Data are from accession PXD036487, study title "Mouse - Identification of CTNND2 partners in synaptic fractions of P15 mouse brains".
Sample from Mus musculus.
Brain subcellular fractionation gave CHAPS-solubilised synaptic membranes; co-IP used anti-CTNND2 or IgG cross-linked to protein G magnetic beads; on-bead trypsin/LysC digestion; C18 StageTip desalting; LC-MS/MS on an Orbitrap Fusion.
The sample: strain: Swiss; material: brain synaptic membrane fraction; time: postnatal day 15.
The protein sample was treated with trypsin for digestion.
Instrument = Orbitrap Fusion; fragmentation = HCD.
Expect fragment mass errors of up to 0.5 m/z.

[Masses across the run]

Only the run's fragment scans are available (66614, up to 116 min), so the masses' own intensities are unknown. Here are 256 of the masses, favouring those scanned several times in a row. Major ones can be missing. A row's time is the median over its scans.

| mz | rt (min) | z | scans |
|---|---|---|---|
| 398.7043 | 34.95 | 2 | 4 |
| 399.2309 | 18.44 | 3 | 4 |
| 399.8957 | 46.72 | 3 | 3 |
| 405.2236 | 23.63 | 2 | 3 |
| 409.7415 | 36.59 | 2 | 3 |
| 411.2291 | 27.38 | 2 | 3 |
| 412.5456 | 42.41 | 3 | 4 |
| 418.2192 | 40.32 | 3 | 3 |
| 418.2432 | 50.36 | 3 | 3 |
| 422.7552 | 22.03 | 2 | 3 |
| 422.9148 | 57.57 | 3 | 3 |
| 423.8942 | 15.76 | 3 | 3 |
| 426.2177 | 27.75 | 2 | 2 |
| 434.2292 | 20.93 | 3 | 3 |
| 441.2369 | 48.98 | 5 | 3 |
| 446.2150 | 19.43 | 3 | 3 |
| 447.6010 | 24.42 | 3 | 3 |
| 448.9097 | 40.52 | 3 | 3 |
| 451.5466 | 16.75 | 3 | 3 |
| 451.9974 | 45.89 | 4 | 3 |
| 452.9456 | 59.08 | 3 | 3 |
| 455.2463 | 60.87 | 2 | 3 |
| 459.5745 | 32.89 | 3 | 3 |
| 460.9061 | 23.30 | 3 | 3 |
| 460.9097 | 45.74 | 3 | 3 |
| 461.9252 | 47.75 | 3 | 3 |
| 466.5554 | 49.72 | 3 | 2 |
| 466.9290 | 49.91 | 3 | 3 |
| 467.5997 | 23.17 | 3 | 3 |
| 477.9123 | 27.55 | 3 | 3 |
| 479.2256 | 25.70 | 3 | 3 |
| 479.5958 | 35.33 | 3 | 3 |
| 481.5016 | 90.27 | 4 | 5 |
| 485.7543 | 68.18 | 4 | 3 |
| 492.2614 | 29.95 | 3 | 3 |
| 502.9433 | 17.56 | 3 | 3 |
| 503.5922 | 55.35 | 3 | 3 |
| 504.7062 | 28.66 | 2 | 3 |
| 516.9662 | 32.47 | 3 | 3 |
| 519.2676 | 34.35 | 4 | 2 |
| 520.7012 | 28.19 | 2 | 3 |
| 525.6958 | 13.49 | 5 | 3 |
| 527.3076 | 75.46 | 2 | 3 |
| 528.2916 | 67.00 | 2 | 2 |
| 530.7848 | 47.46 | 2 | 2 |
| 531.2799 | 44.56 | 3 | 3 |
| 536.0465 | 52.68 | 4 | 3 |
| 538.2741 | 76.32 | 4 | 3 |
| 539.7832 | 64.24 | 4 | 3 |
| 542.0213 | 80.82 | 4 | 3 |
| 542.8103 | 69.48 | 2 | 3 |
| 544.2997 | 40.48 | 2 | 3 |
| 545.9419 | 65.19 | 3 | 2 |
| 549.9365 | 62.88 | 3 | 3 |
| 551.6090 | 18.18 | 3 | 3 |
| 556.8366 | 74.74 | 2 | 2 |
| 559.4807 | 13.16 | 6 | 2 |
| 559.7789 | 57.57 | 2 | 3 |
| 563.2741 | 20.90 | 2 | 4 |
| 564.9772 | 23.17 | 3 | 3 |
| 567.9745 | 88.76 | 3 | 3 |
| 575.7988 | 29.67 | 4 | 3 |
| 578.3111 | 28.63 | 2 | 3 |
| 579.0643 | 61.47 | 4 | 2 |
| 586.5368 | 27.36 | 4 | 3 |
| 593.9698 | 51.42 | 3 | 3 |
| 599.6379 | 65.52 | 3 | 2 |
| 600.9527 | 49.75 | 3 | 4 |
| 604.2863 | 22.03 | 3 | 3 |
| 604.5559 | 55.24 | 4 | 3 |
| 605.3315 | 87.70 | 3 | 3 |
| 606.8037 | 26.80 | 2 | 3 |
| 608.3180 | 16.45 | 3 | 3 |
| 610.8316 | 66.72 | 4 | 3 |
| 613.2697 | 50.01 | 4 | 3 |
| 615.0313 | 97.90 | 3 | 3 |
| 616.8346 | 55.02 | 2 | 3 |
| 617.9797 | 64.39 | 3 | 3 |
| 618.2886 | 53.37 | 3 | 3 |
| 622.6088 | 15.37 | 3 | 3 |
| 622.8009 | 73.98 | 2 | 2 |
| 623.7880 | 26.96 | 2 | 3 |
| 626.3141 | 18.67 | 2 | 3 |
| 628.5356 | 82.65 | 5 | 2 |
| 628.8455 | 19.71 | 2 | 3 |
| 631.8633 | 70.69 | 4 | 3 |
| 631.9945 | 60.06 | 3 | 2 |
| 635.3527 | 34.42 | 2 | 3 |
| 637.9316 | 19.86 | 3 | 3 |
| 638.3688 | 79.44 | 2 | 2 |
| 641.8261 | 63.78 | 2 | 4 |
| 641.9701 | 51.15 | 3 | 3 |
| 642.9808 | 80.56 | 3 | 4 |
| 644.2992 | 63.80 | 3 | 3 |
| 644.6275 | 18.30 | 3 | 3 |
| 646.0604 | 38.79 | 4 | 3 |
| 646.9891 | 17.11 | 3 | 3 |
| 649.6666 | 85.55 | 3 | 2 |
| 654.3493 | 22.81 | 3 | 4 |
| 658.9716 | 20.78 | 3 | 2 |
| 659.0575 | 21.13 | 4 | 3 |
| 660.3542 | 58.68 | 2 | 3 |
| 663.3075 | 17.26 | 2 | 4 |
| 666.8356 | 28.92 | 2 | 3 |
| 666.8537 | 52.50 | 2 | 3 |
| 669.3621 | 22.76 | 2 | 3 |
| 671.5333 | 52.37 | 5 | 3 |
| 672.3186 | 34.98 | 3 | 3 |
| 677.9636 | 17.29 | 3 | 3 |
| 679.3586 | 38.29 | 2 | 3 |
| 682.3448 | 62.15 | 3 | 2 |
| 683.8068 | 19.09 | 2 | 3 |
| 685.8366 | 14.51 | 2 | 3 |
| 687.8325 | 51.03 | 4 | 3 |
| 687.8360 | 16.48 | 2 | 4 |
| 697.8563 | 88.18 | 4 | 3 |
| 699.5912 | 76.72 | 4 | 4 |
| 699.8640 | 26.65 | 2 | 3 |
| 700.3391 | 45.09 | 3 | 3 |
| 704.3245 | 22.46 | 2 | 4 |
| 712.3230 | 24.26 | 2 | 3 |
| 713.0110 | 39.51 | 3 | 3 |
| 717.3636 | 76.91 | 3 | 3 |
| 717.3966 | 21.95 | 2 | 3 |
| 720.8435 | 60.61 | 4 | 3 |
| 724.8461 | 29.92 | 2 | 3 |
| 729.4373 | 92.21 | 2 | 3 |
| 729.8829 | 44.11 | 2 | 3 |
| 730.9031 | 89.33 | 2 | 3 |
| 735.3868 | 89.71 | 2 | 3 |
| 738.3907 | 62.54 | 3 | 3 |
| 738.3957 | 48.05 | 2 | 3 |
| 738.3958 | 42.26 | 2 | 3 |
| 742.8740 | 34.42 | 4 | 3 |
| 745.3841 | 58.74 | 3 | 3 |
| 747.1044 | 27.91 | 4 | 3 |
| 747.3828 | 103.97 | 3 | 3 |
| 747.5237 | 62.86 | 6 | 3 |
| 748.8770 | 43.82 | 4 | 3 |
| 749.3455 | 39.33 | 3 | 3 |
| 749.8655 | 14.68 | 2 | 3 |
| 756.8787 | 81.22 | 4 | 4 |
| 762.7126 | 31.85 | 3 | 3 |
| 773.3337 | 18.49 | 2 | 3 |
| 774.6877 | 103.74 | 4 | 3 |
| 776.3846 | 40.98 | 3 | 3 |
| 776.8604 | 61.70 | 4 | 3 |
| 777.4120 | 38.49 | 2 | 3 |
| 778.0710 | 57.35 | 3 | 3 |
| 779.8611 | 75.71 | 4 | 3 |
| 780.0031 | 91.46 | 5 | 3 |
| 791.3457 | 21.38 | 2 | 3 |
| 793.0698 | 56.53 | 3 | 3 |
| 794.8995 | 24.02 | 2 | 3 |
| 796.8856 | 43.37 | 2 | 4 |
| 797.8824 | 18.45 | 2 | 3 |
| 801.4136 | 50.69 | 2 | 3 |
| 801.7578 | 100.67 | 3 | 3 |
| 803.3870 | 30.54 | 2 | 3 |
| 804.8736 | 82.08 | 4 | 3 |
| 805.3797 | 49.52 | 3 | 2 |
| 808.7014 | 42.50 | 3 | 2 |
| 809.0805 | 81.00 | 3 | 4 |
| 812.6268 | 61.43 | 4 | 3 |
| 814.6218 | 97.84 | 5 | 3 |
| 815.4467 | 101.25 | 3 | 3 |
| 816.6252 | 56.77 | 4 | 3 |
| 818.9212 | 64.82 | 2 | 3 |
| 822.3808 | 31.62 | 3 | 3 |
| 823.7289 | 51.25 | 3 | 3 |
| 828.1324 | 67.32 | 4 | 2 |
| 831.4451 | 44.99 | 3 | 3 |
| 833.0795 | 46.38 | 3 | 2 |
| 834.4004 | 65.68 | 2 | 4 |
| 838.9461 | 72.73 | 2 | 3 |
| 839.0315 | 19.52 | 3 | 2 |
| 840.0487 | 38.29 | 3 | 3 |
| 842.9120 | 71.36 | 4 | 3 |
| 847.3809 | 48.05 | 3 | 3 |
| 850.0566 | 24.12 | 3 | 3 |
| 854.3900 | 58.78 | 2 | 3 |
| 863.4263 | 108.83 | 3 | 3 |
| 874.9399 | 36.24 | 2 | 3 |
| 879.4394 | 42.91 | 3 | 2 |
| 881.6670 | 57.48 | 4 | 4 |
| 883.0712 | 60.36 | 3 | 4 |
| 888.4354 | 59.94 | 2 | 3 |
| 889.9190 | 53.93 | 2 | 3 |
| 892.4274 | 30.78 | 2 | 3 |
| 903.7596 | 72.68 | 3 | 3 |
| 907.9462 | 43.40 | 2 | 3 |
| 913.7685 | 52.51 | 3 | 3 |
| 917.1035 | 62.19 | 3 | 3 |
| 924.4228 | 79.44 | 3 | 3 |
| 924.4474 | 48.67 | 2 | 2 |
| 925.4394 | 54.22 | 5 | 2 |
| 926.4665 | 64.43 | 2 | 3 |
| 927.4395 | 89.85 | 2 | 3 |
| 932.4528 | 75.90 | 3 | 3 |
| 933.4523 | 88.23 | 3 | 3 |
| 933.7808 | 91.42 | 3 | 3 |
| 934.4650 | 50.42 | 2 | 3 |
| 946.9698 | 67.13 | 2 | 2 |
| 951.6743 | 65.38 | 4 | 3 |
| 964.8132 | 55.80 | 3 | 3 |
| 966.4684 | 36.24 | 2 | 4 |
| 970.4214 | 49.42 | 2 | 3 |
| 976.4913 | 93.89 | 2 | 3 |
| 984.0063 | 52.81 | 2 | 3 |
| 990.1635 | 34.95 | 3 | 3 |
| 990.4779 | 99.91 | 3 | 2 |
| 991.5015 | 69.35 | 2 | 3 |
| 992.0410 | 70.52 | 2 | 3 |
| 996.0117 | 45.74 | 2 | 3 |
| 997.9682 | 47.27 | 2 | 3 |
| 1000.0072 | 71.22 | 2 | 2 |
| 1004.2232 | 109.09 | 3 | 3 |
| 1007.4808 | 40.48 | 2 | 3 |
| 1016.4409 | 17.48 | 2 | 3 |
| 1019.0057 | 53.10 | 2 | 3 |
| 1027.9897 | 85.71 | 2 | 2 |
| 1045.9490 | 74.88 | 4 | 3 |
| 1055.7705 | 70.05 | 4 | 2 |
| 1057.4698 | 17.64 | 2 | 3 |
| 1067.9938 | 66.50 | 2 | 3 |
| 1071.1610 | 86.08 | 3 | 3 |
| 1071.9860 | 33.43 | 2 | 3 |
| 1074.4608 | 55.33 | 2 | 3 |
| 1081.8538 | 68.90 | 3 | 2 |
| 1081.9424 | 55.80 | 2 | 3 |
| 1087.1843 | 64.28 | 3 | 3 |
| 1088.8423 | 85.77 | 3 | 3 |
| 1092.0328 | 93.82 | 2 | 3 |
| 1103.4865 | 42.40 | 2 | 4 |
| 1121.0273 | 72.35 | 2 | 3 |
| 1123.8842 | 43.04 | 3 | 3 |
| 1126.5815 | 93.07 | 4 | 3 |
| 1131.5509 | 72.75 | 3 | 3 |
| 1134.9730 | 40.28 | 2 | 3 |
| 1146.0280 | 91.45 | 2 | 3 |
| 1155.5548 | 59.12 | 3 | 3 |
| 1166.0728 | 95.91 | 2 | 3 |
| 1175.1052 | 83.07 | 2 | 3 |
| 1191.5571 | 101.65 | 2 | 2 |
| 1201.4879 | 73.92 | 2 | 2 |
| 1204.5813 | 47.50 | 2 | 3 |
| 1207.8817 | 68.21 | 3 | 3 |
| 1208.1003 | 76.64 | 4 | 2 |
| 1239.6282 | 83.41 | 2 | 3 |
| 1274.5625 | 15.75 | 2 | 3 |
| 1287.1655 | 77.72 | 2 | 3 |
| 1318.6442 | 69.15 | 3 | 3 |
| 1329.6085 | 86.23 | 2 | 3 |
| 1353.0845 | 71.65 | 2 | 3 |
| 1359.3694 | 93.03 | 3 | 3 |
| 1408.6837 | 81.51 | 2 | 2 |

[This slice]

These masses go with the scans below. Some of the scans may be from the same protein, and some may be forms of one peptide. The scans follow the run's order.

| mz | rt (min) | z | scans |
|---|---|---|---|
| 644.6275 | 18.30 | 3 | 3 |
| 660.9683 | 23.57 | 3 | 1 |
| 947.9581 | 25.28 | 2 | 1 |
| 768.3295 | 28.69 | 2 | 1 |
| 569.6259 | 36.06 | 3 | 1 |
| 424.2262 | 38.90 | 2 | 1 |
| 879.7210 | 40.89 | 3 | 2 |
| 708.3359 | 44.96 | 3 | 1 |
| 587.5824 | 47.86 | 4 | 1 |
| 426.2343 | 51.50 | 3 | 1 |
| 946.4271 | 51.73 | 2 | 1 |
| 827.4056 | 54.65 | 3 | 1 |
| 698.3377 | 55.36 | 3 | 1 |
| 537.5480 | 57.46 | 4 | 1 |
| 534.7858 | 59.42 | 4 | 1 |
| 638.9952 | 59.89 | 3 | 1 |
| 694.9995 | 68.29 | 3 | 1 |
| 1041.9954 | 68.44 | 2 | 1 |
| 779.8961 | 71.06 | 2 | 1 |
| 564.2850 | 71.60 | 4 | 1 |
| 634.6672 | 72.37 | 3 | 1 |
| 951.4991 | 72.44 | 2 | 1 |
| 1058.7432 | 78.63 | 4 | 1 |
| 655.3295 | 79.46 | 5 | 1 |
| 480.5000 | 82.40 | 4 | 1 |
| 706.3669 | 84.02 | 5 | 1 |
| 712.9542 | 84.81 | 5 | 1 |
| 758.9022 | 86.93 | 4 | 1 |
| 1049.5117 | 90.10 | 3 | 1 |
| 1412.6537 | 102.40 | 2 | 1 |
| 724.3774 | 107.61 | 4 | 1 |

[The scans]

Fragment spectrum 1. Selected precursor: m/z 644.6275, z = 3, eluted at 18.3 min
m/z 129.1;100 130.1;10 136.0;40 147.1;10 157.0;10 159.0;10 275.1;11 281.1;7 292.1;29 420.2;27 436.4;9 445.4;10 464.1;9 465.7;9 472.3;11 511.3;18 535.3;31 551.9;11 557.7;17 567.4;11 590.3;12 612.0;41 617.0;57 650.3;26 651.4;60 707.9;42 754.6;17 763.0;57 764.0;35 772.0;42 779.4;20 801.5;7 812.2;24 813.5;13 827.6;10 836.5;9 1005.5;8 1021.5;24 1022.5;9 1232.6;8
What each peak is:
129.1,y1-H2O
136.0,Y immonium
147.1,y1
275.1,b2-NH3
292.1,b2
420.2,b3
464.1,b9-H3PO4++
511.3,y9++
535.3,y4
612.0,p-H3PO4+++
617.0,y11++
650.3,y5
651.4,y12-H3PO4++
707.9,y13-H3PO4++
772.0,y14-H3PO4++
779.4,y6
813.5,b7-H3PO4
1021.5,y9
1022.5,y9 13C
1232.6,y11
First choice: YKQLS[Phospho]PNGGQEDTRMK (very high)

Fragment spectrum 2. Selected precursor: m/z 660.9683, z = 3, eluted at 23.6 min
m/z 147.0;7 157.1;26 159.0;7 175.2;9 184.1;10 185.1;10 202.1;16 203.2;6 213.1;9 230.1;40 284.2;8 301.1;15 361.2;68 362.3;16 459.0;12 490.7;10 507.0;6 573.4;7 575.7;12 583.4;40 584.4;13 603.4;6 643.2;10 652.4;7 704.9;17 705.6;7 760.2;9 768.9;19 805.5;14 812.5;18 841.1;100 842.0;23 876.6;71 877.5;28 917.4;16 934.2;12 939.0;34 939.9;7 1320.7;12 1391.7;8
What each peak is:
157.1,y1-H2O
159.0,W immonium
175.2,y1
202.1,a2
213.1,b2-NH3
230.1,b2
284.2,b3-NH3
301.1,b3
361.2,y2
362.3,y2 13C
507.0,y12-H2O+++
583.4,y9++
704.9,y11++ or b13++
760.2,y12-H2O++ or y12-NH3++
768.9,y12++
812.5,y13++
841.1,y14++
876.6,y15++
934.2,y16++
First choice: NDAGSQNEPRQPNPDWR (very high)

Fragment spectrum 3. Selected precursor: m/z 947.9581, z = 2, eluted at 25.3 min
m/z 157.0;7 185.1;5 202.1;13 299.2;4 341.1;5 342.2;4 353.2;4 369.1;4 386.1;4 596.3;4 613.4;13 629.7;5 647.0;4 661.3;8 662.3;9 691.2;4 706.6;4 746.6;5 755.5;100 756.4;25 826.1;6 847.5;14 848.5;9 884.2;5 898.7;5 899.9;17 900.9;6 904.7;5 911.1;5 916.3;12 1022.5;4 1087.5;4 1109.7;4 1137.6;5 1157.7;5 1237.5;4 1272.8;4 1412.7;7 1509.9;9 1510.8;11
What each peak is:
185.1,b2-NH3
202.1,b2
299.2,b3
369.1,b4-NH3
386.1,b4
746.6,y16-H2O++
755.5,y16++
847.5,y18++
898.7,y9
904.7,y19++
1137.6,b13-H2O
1157.7,y12
1412.7,y15
1509.9,y16
First choice: SNPSPPSAAMGSAVQHSAAK (high)

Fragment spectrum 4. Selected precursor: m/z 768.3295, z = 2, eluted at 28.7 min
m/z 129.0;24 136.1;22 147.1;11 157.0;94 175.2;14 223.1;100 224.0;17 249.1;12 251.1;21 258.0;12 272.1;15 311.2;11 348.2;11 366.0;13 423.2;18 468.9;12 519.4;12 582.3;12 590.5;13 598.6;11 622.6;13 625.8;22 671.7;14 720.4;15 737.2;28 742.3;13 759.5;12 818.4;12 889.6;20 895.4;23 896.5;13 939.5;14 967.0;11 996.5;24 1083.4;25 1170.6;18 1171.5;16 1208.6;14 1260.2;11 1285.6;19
What each peak is:
136.1,Y immonium
147.1,y1
223.1,a2
251.1,b2
348.2,b3-H2O
366.0,b3
423.2,y3
759.5,p-H2O++
895.4,y8 or b9-H2O
996.5,y9
1083.4,y10
1170.6,y11
1171.5,y11 13C
1285.6,y12
First choice: SYDSSTSANEAFEK (very high)

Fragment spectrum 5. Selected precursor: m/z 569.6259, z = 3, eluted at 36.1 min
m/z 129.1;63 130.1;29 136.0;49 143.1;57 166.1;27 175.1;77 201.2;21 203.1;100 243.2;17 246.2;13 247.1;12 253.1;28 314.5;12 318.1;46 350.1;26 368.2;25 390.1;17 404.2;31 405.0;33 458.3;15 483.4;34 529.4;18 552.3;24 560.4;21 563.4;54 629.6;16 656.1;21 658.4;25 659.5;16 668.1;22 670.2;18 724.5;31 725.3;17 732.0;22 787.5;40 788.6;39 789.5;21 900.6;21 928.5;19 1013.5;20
What each peak is:
129.1,b2
175.1,y1
201.2,y3++
404.2,b8++
458.3,y4
483.4,y13+++
529.4,y5
656.1,y12++
658.4,y6
670.2,b7
724.5,y13++
787.5,y7
900.6,y8
First choice: AGMHSSVHLEEAGILR (very high)

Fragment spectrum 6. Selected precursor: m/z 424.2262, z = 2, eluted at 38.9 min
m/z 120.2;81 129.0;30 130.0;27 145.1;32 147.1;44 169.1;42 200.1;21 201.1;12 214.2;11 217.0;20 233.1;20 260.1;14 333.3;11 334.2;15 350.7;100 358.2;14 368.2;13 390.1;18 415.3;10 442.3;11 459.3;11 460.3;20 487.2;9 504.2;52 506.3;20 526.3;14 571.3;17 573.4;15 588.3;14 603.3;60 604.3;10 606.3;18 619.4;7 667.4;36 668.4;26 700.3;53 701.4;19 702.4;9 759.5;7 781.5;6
What each peak is:
129.0,y1-H2O
147.1,y1
217.0,a2
333.3,y2
350.7,y6++
390.1,y3
415.3,p-H2O++
487.2,y4-NH3 or a5
504.2,y4
603.3,y5
604.3,y5 13C
700.3,y6
First choice: FPVNGWK (very high)

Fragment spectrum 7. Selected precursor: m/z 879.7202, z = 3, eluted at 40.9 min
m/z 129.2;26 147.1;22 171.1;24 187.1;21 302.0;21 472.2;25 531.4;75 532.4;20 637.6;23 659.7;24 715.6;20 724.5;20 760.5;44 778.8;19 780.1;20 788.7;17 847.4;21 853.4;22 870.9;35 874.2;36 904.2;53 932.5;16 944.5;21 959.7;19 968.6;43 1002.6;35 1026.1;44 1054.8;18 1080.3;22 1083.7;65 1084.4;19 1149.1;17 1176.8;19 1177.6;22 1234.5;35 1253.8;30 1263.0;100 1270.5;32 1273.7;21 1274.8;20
What each peak is:
129.2,y1-H2O
147.1,y1
171.1,b2
472.2,b5
531.4,y5
532.4,y5 13C
637.6,y12++
715.6,y14-H2O++
724.5,y14++
760.5,y7
780.1,y15-H2O++
788.7,y15++
853.4,y16++
904.2,y17++
932.5,b9
959.7,y18-H2O++
968.6,y18++
1002.6,y9
1026.1,y19++
1083.7,y20++
1176.8,y22++
1234.5,y23++
1253.8,y24-H2O++
1263.0,y24++
1273.7,y12
1274.8,y12 13C
First choice: IGDGEDDETEECAGDVNQTKPSLSK (very high)

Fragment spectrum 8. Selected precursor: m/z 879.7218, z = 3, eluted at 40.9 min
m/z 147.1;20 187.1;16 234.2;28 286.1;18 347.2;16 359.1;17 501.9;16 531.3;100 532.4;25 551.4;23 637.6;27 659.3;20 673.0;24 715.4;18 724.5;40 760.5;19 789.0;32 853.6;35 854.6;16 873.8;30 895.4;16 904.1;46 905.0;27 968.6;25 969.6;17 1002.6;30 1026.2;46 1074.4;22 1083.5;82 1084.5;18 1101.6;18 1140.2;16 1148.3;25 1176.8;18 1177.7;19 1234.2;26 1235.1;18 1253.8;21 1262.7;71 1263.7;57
Same precursor as scan 7 and at about the same time. Recurring here: that scan's y16++, y17++, y18++, y19++, y20++, y22++, y23++ and y24++.
What each peak is:
147.1,y1
234.2,y2
286.1,b3
347.2,y3
501.9,y9++
531.3,y5
532.4,y5 13C
551.4,y10++
637.6,y12++
659.3,y6
673.0,y13++
715.4,y14-H2O++
724.5,y14++
760.5,y7
789.0,y15++
853.6,y16++
873.8,p-H2O+++
904.1,y17++
968.6,y18++
1002.6,y9
1026.2,y19++
1083.5,y20++
1101.6,y10
1148.3,y21++
1176.8,y22++
1234.2,y23++
1262.7,y24++
First choice: IGDGEDDETEECAGDVNQTKPSLSK (very high)

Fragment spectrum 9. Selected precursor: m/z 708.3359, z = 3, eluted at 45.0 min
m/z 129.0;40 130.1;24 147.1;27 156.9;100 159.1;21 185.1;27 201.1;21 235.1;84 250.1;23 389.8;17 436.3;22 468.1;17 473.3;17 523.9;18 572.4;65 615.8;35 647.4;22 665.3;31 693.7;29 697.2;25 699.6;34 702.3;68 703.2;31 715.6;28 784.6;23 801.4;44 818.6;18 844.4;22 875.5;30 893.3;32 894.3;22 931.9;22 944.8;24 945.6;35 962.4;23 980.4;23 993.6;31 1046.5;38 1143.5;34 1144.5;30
What each peak is:
129.0,y1-H2O
147.1,y1
159.1,W immonium
235.1,b2
250.1,y2
389.8,b7++
436.3,y3
473.3,y8++
523.9,y9++
572.4,y10++
615.8,y11++
647.4,b6-H2O or y5-NH3
665.3,b6
702.3,p-H2O+++
801.4,y6
844.4,b16++
875.5,b8-H2O
944.8,y17++
962.4,b9-H2O
993.6,y18++
1046.5,y9
1143.5,y10
1144.5,y10 13C
First choice: HPSIETLDSPTGSHVEWCK (very high)

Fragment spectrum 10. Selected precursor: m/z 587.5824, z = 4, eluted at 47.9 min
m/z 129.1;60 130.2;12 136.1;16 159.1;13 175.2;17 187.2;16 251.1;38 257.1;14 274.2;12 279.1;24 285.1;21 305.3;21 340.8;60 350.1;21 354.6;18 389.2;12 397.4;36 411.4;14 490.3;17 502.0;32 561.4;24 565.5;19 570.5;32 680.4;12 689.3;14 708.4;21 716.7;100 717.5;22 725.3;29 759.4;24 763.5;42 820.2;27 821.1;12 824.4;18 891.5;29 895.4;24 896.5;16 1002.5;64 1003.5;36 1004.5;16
What each peak is:
129.1,b3++
159.1,W immonium
175.2,y1
257.1,b3
305.3,b6++
389.2,y3
411.4,b8++
490.3,y4
502.0,y9++
561.4,y5
570.5,y10++
680.4,a7
689.3,y6
708.4,b7
716.7,y19+++
759.4,y7-NH3 or y20+++
763.5,y13++
820.2,y14++
891.5,b9-NH3
1002.5,y9
1003.5,y9 13C
First choice: AKGRVPVLSWIHPESQATITR as its M+1 isotope (very high)

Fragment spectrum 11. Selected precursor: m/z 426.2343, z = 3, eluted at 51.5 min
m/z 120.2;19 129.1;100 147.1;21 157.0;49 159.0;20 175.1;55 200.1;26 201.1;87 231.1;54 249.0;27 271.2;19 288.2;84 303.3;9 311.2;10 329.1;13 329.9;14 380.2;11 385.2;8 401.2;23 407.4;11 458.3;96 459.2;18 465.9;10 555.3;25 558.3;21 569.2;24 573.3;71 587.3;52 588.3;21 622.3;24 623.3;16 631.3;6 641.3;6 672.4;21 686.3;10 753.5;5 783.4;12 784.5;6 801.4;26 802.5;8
What each peak is:
120.2,F immonium
157.0,y1-H2O
175.1,y1
201.1,y3++
249.0,a2
271.2,y2-NH3
288.2,y2
303.3,b5++
458.3,y4
555.3,y5-H2O
573.3,y5
587.3,b5-H2O
588.3,b5-H2O 13C
672.4,y6
686.3,b6-H2O
783.4,y7-H2O
784.5,y7-H2O 13C
801.4,y7
802.5,y7 13C
First choice: EFAKEVDGLLR (very high)

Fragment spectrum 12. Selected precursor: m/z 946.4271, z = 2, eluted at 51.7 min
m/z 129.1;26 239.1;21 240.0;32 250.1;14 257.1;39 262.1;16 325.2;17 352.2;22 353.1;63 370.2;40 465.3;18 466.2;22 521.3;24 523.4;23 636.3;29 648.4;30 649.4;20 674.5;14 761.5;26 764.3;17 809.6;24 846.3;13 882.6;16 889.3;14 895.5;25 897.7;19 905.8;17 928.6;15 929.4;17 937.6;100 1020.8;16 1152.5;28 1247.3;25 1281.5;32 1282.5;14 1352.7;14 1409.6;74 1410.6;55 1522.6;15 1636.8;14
What each peak is:
129.1,y1-H2O
239.1,b2-H2O
240.0,b2-NH3
257.1,b2
262.1,y2
352.2,b3-H2O
353.1,b3-NH3
370.2,b3
465.3,b4-H2O
466.2,b4-NH3
521.3,y4
523.4,b5-NH3
636.3,y5
764.3,y6
882.6,y15++
895.5,y7
937.6,p-H2O++
1152.5,y9
1281.5,y10
1282.5,y10 13C
1352.7,y11
1409.6,y12
1410.6,y12 13C
1522.6,y13
First choice: QQLLGAEEQMQDMQDK (very high)

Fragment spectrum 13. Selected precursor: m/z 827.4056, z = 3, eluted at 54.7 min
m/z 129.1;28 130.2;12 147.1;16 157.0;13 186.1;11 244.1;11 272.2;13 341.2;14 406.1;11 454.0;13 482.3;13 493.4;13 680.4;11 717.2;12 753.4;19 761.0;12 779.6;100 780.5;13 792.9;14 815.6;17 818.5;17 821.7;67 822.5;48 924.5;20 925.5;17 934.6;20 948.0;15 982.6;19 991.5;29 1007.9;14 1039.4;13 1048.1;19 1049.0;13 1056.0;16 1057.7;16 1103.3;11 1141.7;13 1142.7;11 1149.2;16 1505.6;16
What each peak is:
129.1,y1-H2O
147.1,y1
186.1,b2
244.1,y2-H2O
406.1,y4
482.3,b5-NH3
493.4,y5
753.4,y16++
821.7,p-H2O+++
924.5,y9
934.6,y19++
982.6,y20-H2O++
991.5,y20++
1048.1,y21++
1141.7,b11-H2O
1142.7,b11-H2O 13C
1505.6,y16
First choice: QGSLINSFKPSGPTAASCQLSSGDK (high)

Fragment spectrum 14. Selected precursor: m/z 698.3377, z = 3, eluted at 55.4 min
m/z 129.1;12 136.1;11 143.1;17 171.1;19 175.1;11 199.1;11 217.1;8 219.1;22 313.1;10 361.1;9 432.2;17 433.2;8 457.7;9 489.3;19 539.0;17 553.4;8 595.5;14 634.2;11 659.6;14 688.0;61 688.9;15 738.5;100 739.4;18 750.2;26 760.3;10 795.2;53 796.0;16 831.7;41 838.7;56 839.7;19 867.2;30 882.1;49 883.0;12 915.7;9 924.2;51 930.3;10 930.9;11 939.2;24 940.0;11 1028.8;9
What each peak is:
175.1,y1
199.1,b2-H2O
217.1,b2
313.1,b3-H2O
432.2,y3
539.0,y9++
553.4,y15-H2O+++
595.5,y10++
634.2,y5
659.6,y11++
688.0,y12++
738.5,y13++
795.2,y14++
831.7,b16++
838.7,y15++
882.1,y16++
939.2,y17++
First choice: ESNSSLTGQLAELESDRTR (very high)

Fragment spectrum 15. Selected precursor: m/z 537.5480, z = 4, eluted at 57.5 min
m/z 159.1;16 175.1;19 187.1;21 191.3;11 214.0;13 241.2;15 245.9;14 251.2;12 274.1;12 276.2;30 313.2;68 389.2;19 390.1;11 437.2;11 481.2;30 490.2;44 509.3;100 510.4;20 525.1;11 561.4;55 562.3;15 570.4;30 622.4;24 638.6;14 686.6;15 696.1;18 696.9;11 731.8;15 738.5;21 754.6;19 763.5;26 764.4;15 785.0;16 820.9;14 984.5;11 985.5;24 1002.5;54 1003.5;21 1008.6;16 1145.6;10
What each peak is:
159.1,W immonium
175.1,y1
214.0,b2
245.9,y4++
276.2,y2
313.2,b3
389.2,y3
490.2,y4
509.3,b5
510.4,b5 13C
561.4,y5
562.3,y5 13C
570.4,y10++
622.4,b6
686.6,b12++
763.5,y13++
785.0,b14-H2O++
984.5,y9-H2O
985.5,y9-NH3
1002.5,y9
1003.5,y9 13C
1008.6,b9
1145.6,b10
First choice: GRVPVLSWIHPESQATITR (very high)

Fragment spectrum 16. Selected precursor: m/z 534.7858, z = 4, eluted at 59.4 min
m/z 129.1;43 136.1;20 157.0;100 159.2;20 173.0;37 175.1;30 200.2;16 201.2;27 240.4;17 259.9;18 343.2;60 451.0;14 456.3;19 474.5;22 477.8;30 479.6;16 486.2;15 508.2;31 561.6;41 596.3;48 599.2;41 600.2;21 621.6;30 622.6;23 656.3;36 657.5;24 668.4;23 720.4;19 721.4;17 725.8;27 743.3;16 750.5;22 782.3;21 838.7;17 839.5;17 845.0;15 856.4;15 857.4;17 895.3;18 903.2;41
What each peak is: nothing assigned
First choice: no peptide assigned

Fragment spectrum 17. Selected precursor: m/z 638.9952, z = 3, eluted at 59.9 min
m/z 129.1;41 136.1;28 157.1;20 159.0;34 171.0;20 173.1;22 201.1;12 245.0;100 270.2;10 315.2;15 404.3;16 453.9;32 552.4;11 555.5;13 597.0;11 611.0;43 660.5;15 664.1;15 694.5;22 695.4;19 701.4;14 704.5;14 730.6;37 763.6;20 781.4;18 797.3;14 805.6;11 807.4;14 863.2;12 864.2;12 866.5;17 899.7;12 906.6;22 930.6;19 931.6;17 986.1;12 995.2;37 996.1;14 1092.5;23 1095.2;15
What each peak is:
136.1,Y immonium
159.0,W immonium
173.1,a2
201.1,b2
245.0,y2
404.3,b7++
453.9,b8++
611.0,b10++
660.5,b11++
694.5,b6
807.4,b7
906.6,b8
1092.5,b9
First choice: AERSHIIVWQVSYTPE (very high)

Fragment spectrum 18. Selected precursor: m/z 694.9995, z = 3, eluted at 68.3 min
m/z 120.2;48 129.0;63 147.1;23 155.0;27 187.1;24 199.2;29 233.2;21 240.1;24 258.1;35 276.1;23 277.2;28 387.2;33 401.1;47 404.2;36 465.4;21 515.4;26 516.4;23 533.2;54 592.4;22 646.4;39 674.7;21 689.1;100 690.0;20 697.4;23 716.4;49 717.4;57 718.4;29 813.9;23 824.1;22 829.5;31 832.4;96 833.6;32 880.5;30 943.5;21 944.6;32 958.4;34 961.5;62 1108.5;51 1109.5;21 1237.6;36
What each peak is:
120.2,F immonium
147.1,y1
276.1,y2
387.2,y3-NH3
404.2,y3
533.2,y4
646.4,y5
674.7,b11-H2O++
689.1,p-H2O+++
717.4,y6
718.4,y6 13C
832.4,y7
833.6,y7 13C
961.5,y8
1108.5,y9
1109.5,y9 13C
1237.6,y10
First choice: QAEEKFIEFEDALEQEK (very high)

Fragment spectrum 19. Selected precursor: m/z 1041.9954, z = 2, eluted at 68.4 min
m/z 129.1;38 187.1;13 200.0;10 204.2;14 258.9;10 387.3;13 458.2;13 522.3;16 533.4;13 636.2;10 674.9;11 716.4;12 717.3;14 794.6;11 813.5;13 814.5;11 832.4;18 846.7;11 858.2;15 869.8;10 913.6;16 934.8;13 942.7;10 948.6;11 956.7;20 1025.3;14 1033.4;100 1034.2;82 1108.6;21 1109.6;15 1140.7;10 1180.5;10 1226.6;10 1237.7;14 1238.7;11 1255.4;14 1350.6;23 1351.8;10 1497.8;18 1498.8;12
The same neutral mass as scan 18, at another charge and at about the same time. Shared peaks include scan 18's y4, y6, y7, y9 and y10.
What each peak is:
129.1,y1-H2O
200.0,b2
387.3,y3-NH3
458.2,b4
533.4,y4
716.4,b6-NH3
717.3,y6
813.5,y13++
832.4,y7
846.7,b7
942.7,y15++
1033.4,p-H2O++
1108.6,y9
1109.6,y9 13C
1237.7,y10
1238.7,y10 13C
1350.6,y11
1351.8,y11 13C
1497.8,y12
1498.8,y12 13C
First choice: QAEEKFIEFEDALEQEK (very high)

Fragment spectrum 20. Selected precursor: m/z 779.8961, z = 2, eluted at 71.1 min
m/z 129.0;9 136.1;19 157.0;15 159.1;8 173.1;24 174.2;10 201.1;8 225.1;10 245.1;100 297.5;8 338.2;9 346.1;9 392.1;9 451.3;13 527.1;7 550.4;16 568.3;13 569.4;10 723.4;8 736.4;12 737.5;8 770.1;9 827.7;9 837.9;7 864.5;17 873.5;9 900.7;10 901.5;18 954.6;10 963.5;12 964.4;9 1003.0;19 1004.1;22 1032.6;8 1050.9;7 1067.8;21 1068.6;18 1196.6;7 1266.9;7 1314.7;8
Compared with scan 17, the neutral mass is about 356.19 Da lighter. Shared peaks include that scan's y2. Shifted by that mass: scan 17's b6 to 338.2 (b3 here), b7 to 451.3 (b4 here), b8 to 550.4 (b5 here), b9 to 736.4 (b6 here).
What each peak is:
136.1,Y immonium
159.1,W immonium
225.1,b2
245.1,y2
338.2,b3
346.1,y3
451.3,b4
550.4,b5
736.4,b6
864.5,b7
963.5,b8
964.4,b8 13C
1032.6,b9-H2O
1196.6,b10-NH3
1314.7,b11
First choice: SHIIVWQVSYTPE (very high)

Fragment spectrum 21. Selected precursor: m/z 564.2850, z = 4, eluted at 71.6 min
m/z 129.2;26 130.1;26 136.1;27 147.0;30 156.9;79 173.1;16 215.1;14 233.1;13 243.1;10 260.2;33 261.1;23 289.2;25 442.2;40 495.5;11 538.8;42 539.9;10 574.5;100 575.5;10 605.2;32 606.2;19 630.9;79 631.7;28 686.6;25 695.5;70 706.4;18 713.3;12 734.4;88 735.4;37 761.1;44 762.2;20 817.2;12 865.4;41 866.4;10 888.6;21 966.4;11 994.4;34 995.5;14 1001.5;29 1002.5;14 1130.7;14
What each peak is:
129.2,y1-H2O
130.1,y1-NH3
136.1,Y immonium
147.0,y1
243.1,y2-NH3
260.2,y2
442.2,b4
495.5,y8++
538.8,y9++
574.5,y10++
605.2,b5
630.9,y11++
686.6,y12-H2O++
695.5,y12++
706.4,a6
734.4,b6
735.4,b6 13C
761.1,y13++
865.4,b7
866.4,b7 13C
966.4,a8
994.4,b8
995.5,b8 13C
First choice: IRGDYEMEIASLRAEMELK (very high)

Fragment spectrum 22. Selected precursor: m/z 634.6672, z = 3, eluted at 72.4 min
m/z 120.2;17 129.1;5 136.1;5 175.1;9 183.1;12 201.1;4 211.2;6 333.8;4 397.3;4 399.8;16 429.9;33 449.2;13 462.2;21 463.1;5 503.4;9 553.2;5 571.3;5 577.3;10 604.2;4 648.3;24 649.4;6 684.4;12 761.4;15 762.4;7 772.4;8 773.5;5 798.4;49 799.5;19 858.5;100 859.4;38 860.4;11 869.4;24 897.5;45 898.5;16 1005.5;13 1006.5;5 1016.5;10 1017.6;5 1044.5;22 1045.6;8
What each peak is:
120.2,F immonium
175.1,y1
183.1,b3-H2O++
399.8,b7++
429.9,y8++
449.2,b8++
462.2,y4
463.1,y4 13C
503.4,y9++
577.3,y5
648.3,y6
649.4,y6 13C
684.4,b6
761.4,y7
762.4,y7 13C
798.4,b7
799.5,b7 13C
858.5,y8
859.4,y8 13C
869.4,a8
897.5,b8
898.5,b8 13C
1005.5,y9
1006.5,y9 13C
1016.5,a9
1044.5,b9
1045.6,b9 13C
First choice: ERPTSLNVFPLADGMVR (very high)

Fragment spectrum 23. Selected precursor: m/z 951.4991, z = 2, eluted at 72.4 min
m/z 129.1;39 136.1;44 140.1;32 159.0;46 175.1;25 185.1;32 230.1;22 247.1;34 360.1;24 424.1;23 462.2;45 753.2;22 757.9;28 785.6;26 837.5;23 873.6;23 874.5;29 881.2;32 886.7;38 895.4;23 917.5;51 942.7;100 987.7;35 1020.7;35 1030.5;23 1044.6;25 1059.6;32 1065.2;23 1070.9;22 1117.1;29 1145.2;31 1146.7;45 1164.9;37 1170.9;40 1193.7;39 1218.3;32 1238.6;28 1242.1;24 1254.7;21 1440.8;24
Same neutral mass as scan 22, at another charge and at about the same time. Shared peaks include scan 22's b9, y1 and y4.
What each peak is:
175.1,y1
462.2,y4
942.7,p-H2O++
1044.6,b9
1254.7,b11
1440.8,b13
First choice: ERPTSLNVFPLADGMVR (high)

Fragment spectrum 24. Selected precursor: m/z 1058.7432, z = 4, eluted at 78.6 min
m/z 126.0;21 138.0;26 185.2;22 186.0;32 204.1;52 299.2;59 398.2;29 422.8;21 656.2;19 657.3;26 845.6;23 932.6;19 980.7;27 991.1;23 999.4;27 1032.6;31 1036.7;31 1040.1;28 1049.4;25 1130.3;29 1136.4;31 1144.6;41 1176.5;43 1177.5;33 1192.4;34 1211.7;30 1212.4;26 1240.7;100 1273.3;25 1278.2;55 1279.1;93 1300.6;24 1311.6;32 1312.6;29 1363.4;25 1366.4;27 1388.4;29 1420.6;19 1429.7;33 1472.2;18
What each peak is:
186.0,b2
299.2,b3
398.2,b4
980.7,y27+++
1032.6,b20++
1130.3,y31+++
1176.5,y22++
1192.4,y33+++
1212.4,b23++
1240.7,y35+++
1278.2,y36+++
1388.4,y26-H2O++ or y26-NH3++
First choice: NALVLSGGEGYIDFRIGDGEDDETEECAGDVNQTKPSLSK as its M+3 isotope (high)

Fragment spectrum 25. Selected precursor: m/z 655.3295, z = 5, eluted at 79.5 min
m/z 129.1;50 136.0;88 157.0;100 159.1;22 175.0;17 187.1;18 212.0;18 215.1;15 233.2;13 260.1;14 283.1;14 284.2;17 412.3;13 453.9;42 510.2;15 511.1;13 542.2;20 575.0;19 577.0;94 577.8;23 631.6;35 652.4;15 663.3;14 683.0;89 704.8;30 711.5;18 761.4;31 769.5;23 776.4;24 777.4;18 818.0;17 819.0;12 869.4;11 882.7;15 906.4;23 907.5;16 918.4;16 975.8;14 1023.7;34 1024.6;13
What each peak is:
129.1,b3++
136.0,Y immonium
157.0,y1-H2O
175.0,y1
453.9,b9++ or y7++
510.2,y8++
542.2,y4
575.0,y9++
631.6,y10++
663.3,b7
683.0,y17+++
704.8,y11++
761.4,y12++
769.5,y6
818.0,y13++
882.7,y14++
906.4,y7 or b9
918.4,y15++
1023.7,y17++
First choice: AKGGGYENESAYPNAELIFLEIHNIHVMR (very high)

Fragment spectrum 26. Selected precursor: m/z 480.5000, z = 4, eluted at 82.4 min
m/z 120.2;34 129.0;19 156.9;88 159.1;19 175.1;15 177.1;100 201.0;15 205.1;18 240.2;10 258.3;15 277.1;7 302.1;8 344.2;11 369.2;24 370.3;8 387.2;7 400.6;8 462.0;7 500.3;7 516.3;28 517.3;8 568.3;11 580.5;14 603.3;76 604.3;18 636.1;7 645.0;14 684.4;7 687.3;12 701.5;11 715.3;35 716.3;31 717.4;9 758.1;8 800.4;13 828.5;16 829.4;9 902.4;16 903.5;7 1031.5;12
What each peak is:
120.2,F immonium
159.1,W immonium
175.1,y1
177.1,a2
205.1,b2
302.1,y5++
369.2,y3
370.3,y3 13C
516.3,y4
517.3,y4 13C
580.5,y9++
603.3,y5
604.3,y5 13C
645.0,y10++
701.5,y11++
716.3,y6
717.4,y6 13C
758.1,y12++
902.4,y7
903.5,y7 13C
1031.5,y8
First choice: GFEALIEKEWISFGHR (very high)

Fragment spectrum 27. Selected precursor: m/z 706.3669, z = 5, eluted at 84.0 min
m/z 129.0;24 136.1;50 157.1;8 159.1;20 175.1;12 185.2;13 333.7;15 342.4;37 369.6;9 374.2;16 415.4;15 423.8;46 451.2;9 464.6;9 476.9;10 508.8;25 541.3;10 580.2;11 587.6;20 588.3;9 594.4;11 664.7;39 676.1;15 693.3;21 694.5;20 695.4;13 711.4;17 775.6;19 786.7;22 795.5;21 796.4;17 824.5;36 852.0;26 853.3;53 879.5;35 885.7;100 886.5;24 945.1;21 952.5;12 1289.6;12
What each peak is:
136.1,Y immonium
157.1,y1-H2O
159.1,W immonium
175.1,y1
342.4,a3
451.2,y3
508.8,y7++
580.2,y4
594.4,b5-H2O
676.1,y16+++ or b17+++
693.3,y5
711.4,b6
786.7,y19+++
795.5,y13++
824.5,y20+++
852.0,y14++
853.3,y21+++
879.5,y6
885.7,y22+++
945.1,y15++
1289.6,y10
First choice: KLKEIVYPSIDESHWLSNVDGTHWLEYIR (very high)

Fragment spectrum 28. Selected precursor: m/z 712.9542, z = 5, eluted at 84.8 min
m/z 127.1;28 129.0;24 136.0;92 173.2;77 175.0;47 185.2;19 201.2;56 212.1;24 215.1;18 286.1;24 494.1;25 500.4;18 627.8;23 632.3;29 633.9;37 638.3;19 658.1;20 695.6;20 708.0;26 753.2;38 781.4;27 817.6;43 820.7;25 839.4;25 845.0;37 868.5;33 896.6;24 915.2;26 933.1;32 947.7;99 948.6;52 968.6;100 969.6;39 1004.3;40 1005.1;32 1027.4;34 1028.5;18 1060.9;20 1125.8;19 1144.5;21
What each peak is:
136.0,Y immonium
175.0,y1
627.8,y10++
632.3,y15+++
753.2,y12++
817.6,y13++
947.7,y15++
1004.3,y16++
1027.4,y8
1060.9,y17++
1144.5,b21-NH3++ or b21-H2O++
First choice: GGGYENESAYPNAELIFLEIHNIHVMRESLR as its M+2 isotope (high)

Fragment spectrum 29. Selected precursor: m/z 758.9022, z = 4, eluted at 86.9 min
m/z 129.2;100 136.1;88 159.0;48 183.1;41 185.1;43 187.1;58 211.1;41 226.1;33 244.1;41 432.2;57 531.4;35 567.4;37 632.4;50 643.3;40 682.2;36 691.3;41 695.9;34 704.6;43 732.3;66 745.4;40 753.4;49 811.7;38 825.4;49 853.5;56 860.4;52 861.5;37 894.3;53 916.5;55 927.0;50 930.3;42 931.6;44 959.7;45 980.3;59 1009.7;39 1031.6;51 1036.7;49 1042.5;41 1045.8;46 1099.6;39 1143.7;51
What each peak is: nothing assigned
First choice: none found

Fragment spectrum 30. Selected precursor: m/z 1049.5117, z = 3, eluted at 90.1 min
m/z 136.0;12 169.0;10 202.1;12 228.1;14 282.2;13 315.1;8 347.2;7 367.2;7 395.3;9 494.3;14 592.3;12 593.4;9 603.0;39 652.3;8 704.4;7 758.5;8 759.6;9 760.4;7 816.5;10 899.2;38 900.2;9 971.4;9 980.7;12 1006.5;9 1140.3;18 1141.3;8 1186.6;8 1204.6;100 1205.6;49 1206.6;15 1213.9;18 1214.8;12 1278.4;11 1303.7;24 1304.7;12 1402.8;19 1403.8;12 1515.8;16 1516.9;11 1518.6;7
What each peak is:
136.0,Y immonium
228.1,b2
315.1,b3
347.2,y3
592.3,b5
603.0,y11++
652.3,y12++
704.4,b6-NH3
758.5,y14++
816.5,b14++
899.2,y17++
971.4,b8
980.7,y18++
1006.5,y9
1140.3,y21++
1186.6,y11-H2O
1204.6,y11
1205.6,y11 13C
1213.9,y22++
1278.4,y23++
1303.7,y12
1304.7,y12 13C
1402.8,y13
1403.8,y13 13C
1515.8,y14
1516.9,y14 13C
1518.6,b13
First choice: INSNYEFCDTYPAIIVVPTSVKDDDLSK (very high)

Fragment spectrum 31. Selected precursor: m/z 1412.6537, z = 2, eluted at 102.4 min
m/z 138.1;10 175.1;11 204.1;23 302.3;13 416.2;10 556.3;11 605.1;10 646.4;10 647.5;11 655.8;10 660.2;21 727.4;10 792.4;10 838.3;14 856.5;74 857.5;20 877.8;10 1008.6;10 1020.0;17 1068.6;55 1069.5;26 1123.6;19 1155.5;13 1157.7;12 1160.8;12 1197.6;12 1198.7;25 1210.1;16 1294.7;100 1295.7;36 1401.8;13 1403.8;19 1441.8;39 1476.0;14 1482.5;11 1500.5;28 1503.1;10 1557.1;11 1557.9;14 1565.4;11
What each peak is:
175.1,y1
302.3,b3-H2O
605.1,b6-H2O
660.2,y5
838.3,b8
856.5,y7
857.5,y7 13C
1068.6,y9
1069.5,y9 13C
1155.5,b11
1197.6,y10
1294.7,y11
1295.7,y11 13C
1403.8,p-H2O++
1441.8,y12
First choice: STMSSESQTSELDFPEPDPVMQLLR (high)

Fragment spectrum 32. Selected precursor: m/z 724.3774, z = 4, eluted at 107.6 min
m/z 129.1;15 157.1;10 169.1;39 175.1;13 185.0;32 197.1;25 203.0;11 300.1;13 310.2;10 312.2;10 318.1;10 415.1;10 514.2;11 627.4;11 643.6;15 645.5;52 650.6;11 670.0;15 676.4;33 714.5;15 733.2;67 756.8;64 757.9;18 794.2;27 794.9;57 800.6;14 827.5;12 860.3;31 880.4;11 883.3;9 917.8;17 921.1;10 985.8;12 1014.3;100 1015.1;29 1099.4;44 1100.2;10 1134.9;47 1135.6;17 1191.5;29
What each peak is:
157.1,y1-H2O
175.1,y1
185.0,b2-H2O
203.0,b2
300.1,b3-H2O
318.1,b3
415.1,b4
514.2,b5
627.4,b6
676.4,y17+++
733.2,y19+++
756.8,y20+++
794.9,y21+++
827.5,y22+++
921.1,y15++
985.8,y16++
1014.3,y17++
1099.4,y19++
1134.9,y20++
1191.5,y21++
First choice: DSDPVLAGIGEEIAHFQKELEELKAR (high)

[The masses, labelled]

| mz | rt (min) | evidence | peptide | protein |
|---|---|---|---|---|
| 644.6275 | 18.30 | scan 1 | YKQLS[Phospho]PNGGQEDTRMK | Mapk8ip3 |
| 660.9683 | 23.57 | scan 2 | NDAGSQNEPRQPNPDWR | Pcdhac2 |
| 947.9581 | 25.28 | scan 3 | SNPSPPSAAMGSAVQHSAAK | Nup214 |
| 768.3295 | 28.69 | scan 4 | SYDSSTSANEAFEK | Ccdc136 |
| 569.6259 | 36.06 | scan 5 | AGMHSSVHLEEAGILR | Pcdhac2 (or a close relative) |
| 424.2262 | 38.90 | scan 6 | FPVNGWK | Mtmr1 |
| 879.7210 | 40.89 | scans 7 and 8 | IGDGEDDETEECAGDVNQTKPSLSK | Mapk8ip3 |
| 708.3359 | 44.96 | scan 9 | HPSIETLDSPTGSHVEWCK | Mtmr1 |
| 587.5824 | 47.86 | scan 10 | AKGRVPVLSWIHPESQATITR as its M+1 isotope | Mtmr1 |
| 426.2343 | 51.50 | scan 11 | EFAKEVDGLLR | Dnajc10 |
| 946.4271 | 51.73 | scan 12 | QQLLGAEEQMQDMQDK | Ccdc136 |
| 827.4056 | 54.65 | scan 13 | QGSLINSFKPSGPTAASCQLSSGDK | Nup214 |
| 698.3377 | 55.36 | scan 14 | ESNSSLTGQLAELESDRTR | Ccdc136 |
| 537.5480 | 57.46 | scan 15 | GRVPVLSWIHPESQATITR | Mtmr1 |
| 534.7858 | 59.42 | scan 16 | unassigned | - |
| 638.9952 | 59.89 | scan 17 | AERSHIIVWQVSYTPE | Mapk8ip3 |
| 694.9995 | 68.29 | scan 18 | QAEEKFIEFEDALEQEK | Mapk8ip3 |
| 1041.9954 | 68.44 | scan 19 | QAEEKFIEFEDALEQEK | Mapk8ip3 |
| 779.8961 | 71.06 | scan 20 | SHIIVWQVSYTPE | Mapk8ip3 |
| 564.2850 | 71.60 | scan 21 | IRGDYEMEIASLRAEMELK | Ccdc136 |
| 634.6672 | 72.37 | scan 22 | ERPTSLNVFPLADGMVR | Mapk8ip3 |
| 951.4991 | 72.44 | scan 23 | ERPTSLNVFPLADGMVR | Mapk8ip3 |
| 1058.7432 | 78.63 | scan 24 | NALVLSGGEGYIDFRIGDGEDDETEECAGDVNQTKPSLSK as its M+3 isotope | Mapk8ip3 |
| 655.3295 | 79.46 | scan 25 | AKGGGYENESAYPNAELIFLEIHNIHVMR | Mtmr1 |
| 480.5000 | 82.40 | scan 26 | GFEALIEKEWISFGHR | Mtmr1 |
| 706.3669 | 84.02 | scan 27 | KLKEIVYPSIDESHWLSNVDGTHWLEYIR | Mtmr1 |
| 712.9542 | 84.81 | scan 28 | GGGYENESAYPNAELIFLEIHNIHVMRESLR as its M+2 isotope | Mtmr1 |
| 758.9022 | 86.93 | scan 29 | unassigned | - |
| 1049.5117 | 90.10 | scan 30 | INSNYEFCDTYPAIIVVPTSVKDDDLSK | Mtmr1 |
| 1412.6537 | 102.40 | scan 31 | STMSSESQTSELDFPEPDPVMQLLR | Ccdc136 |
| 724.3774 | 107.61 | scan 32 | DSDPVLAGIGEEIAHFQKELEELKAR | Nup214 |

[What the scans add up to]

- Scans 1, 7, 8, 17, 18, 19, 20, 22, 23 and 24: 7 peptides of C-Jun-amino-terminal kinase-interacting protein 3 (Mapk8ip3, Q9ESN9). These scans cover residues 103-119, 204-220, 673-688 and 1282-1337 of its 1337 residues.
- Scans 2 and 5: 2 peptides of Protocadherin alpha C2 (Pcdhac2, Q91Y09). These scans cover residues 847-863 and 870-885 of its 1006 residues. 1 of the peptides could also come from a close relative.
- Scans 3, 13 and 32: 3 peptides of Nuclear pore complex protein Nup214 (Nup214, Q80U93). These scans cover residues 692-717, 1136-1155 and 1171-1195 of its 2085 residues.
- Scans 4, 12, 14, 21 and 31: 5 peptides of Coiled-coil domain-containing protein 136 (Ccdc136, Q3TVA9). These scans cover residues 186-204, 242-260, 274-314 and 785-798 of its 1136 residues.
- Scans 6, 9, 10, 15, 25, 26, 27, 28 and 30: 9 peptides of Phosphatidylinositol-3-phosphate phosphatase MTMR1 (Mtmr1, Q9Z2C4). These scans cover residues 45-63, 226-232, 255-282, 288-308, 357-418 and 469-484 of its 669 residues.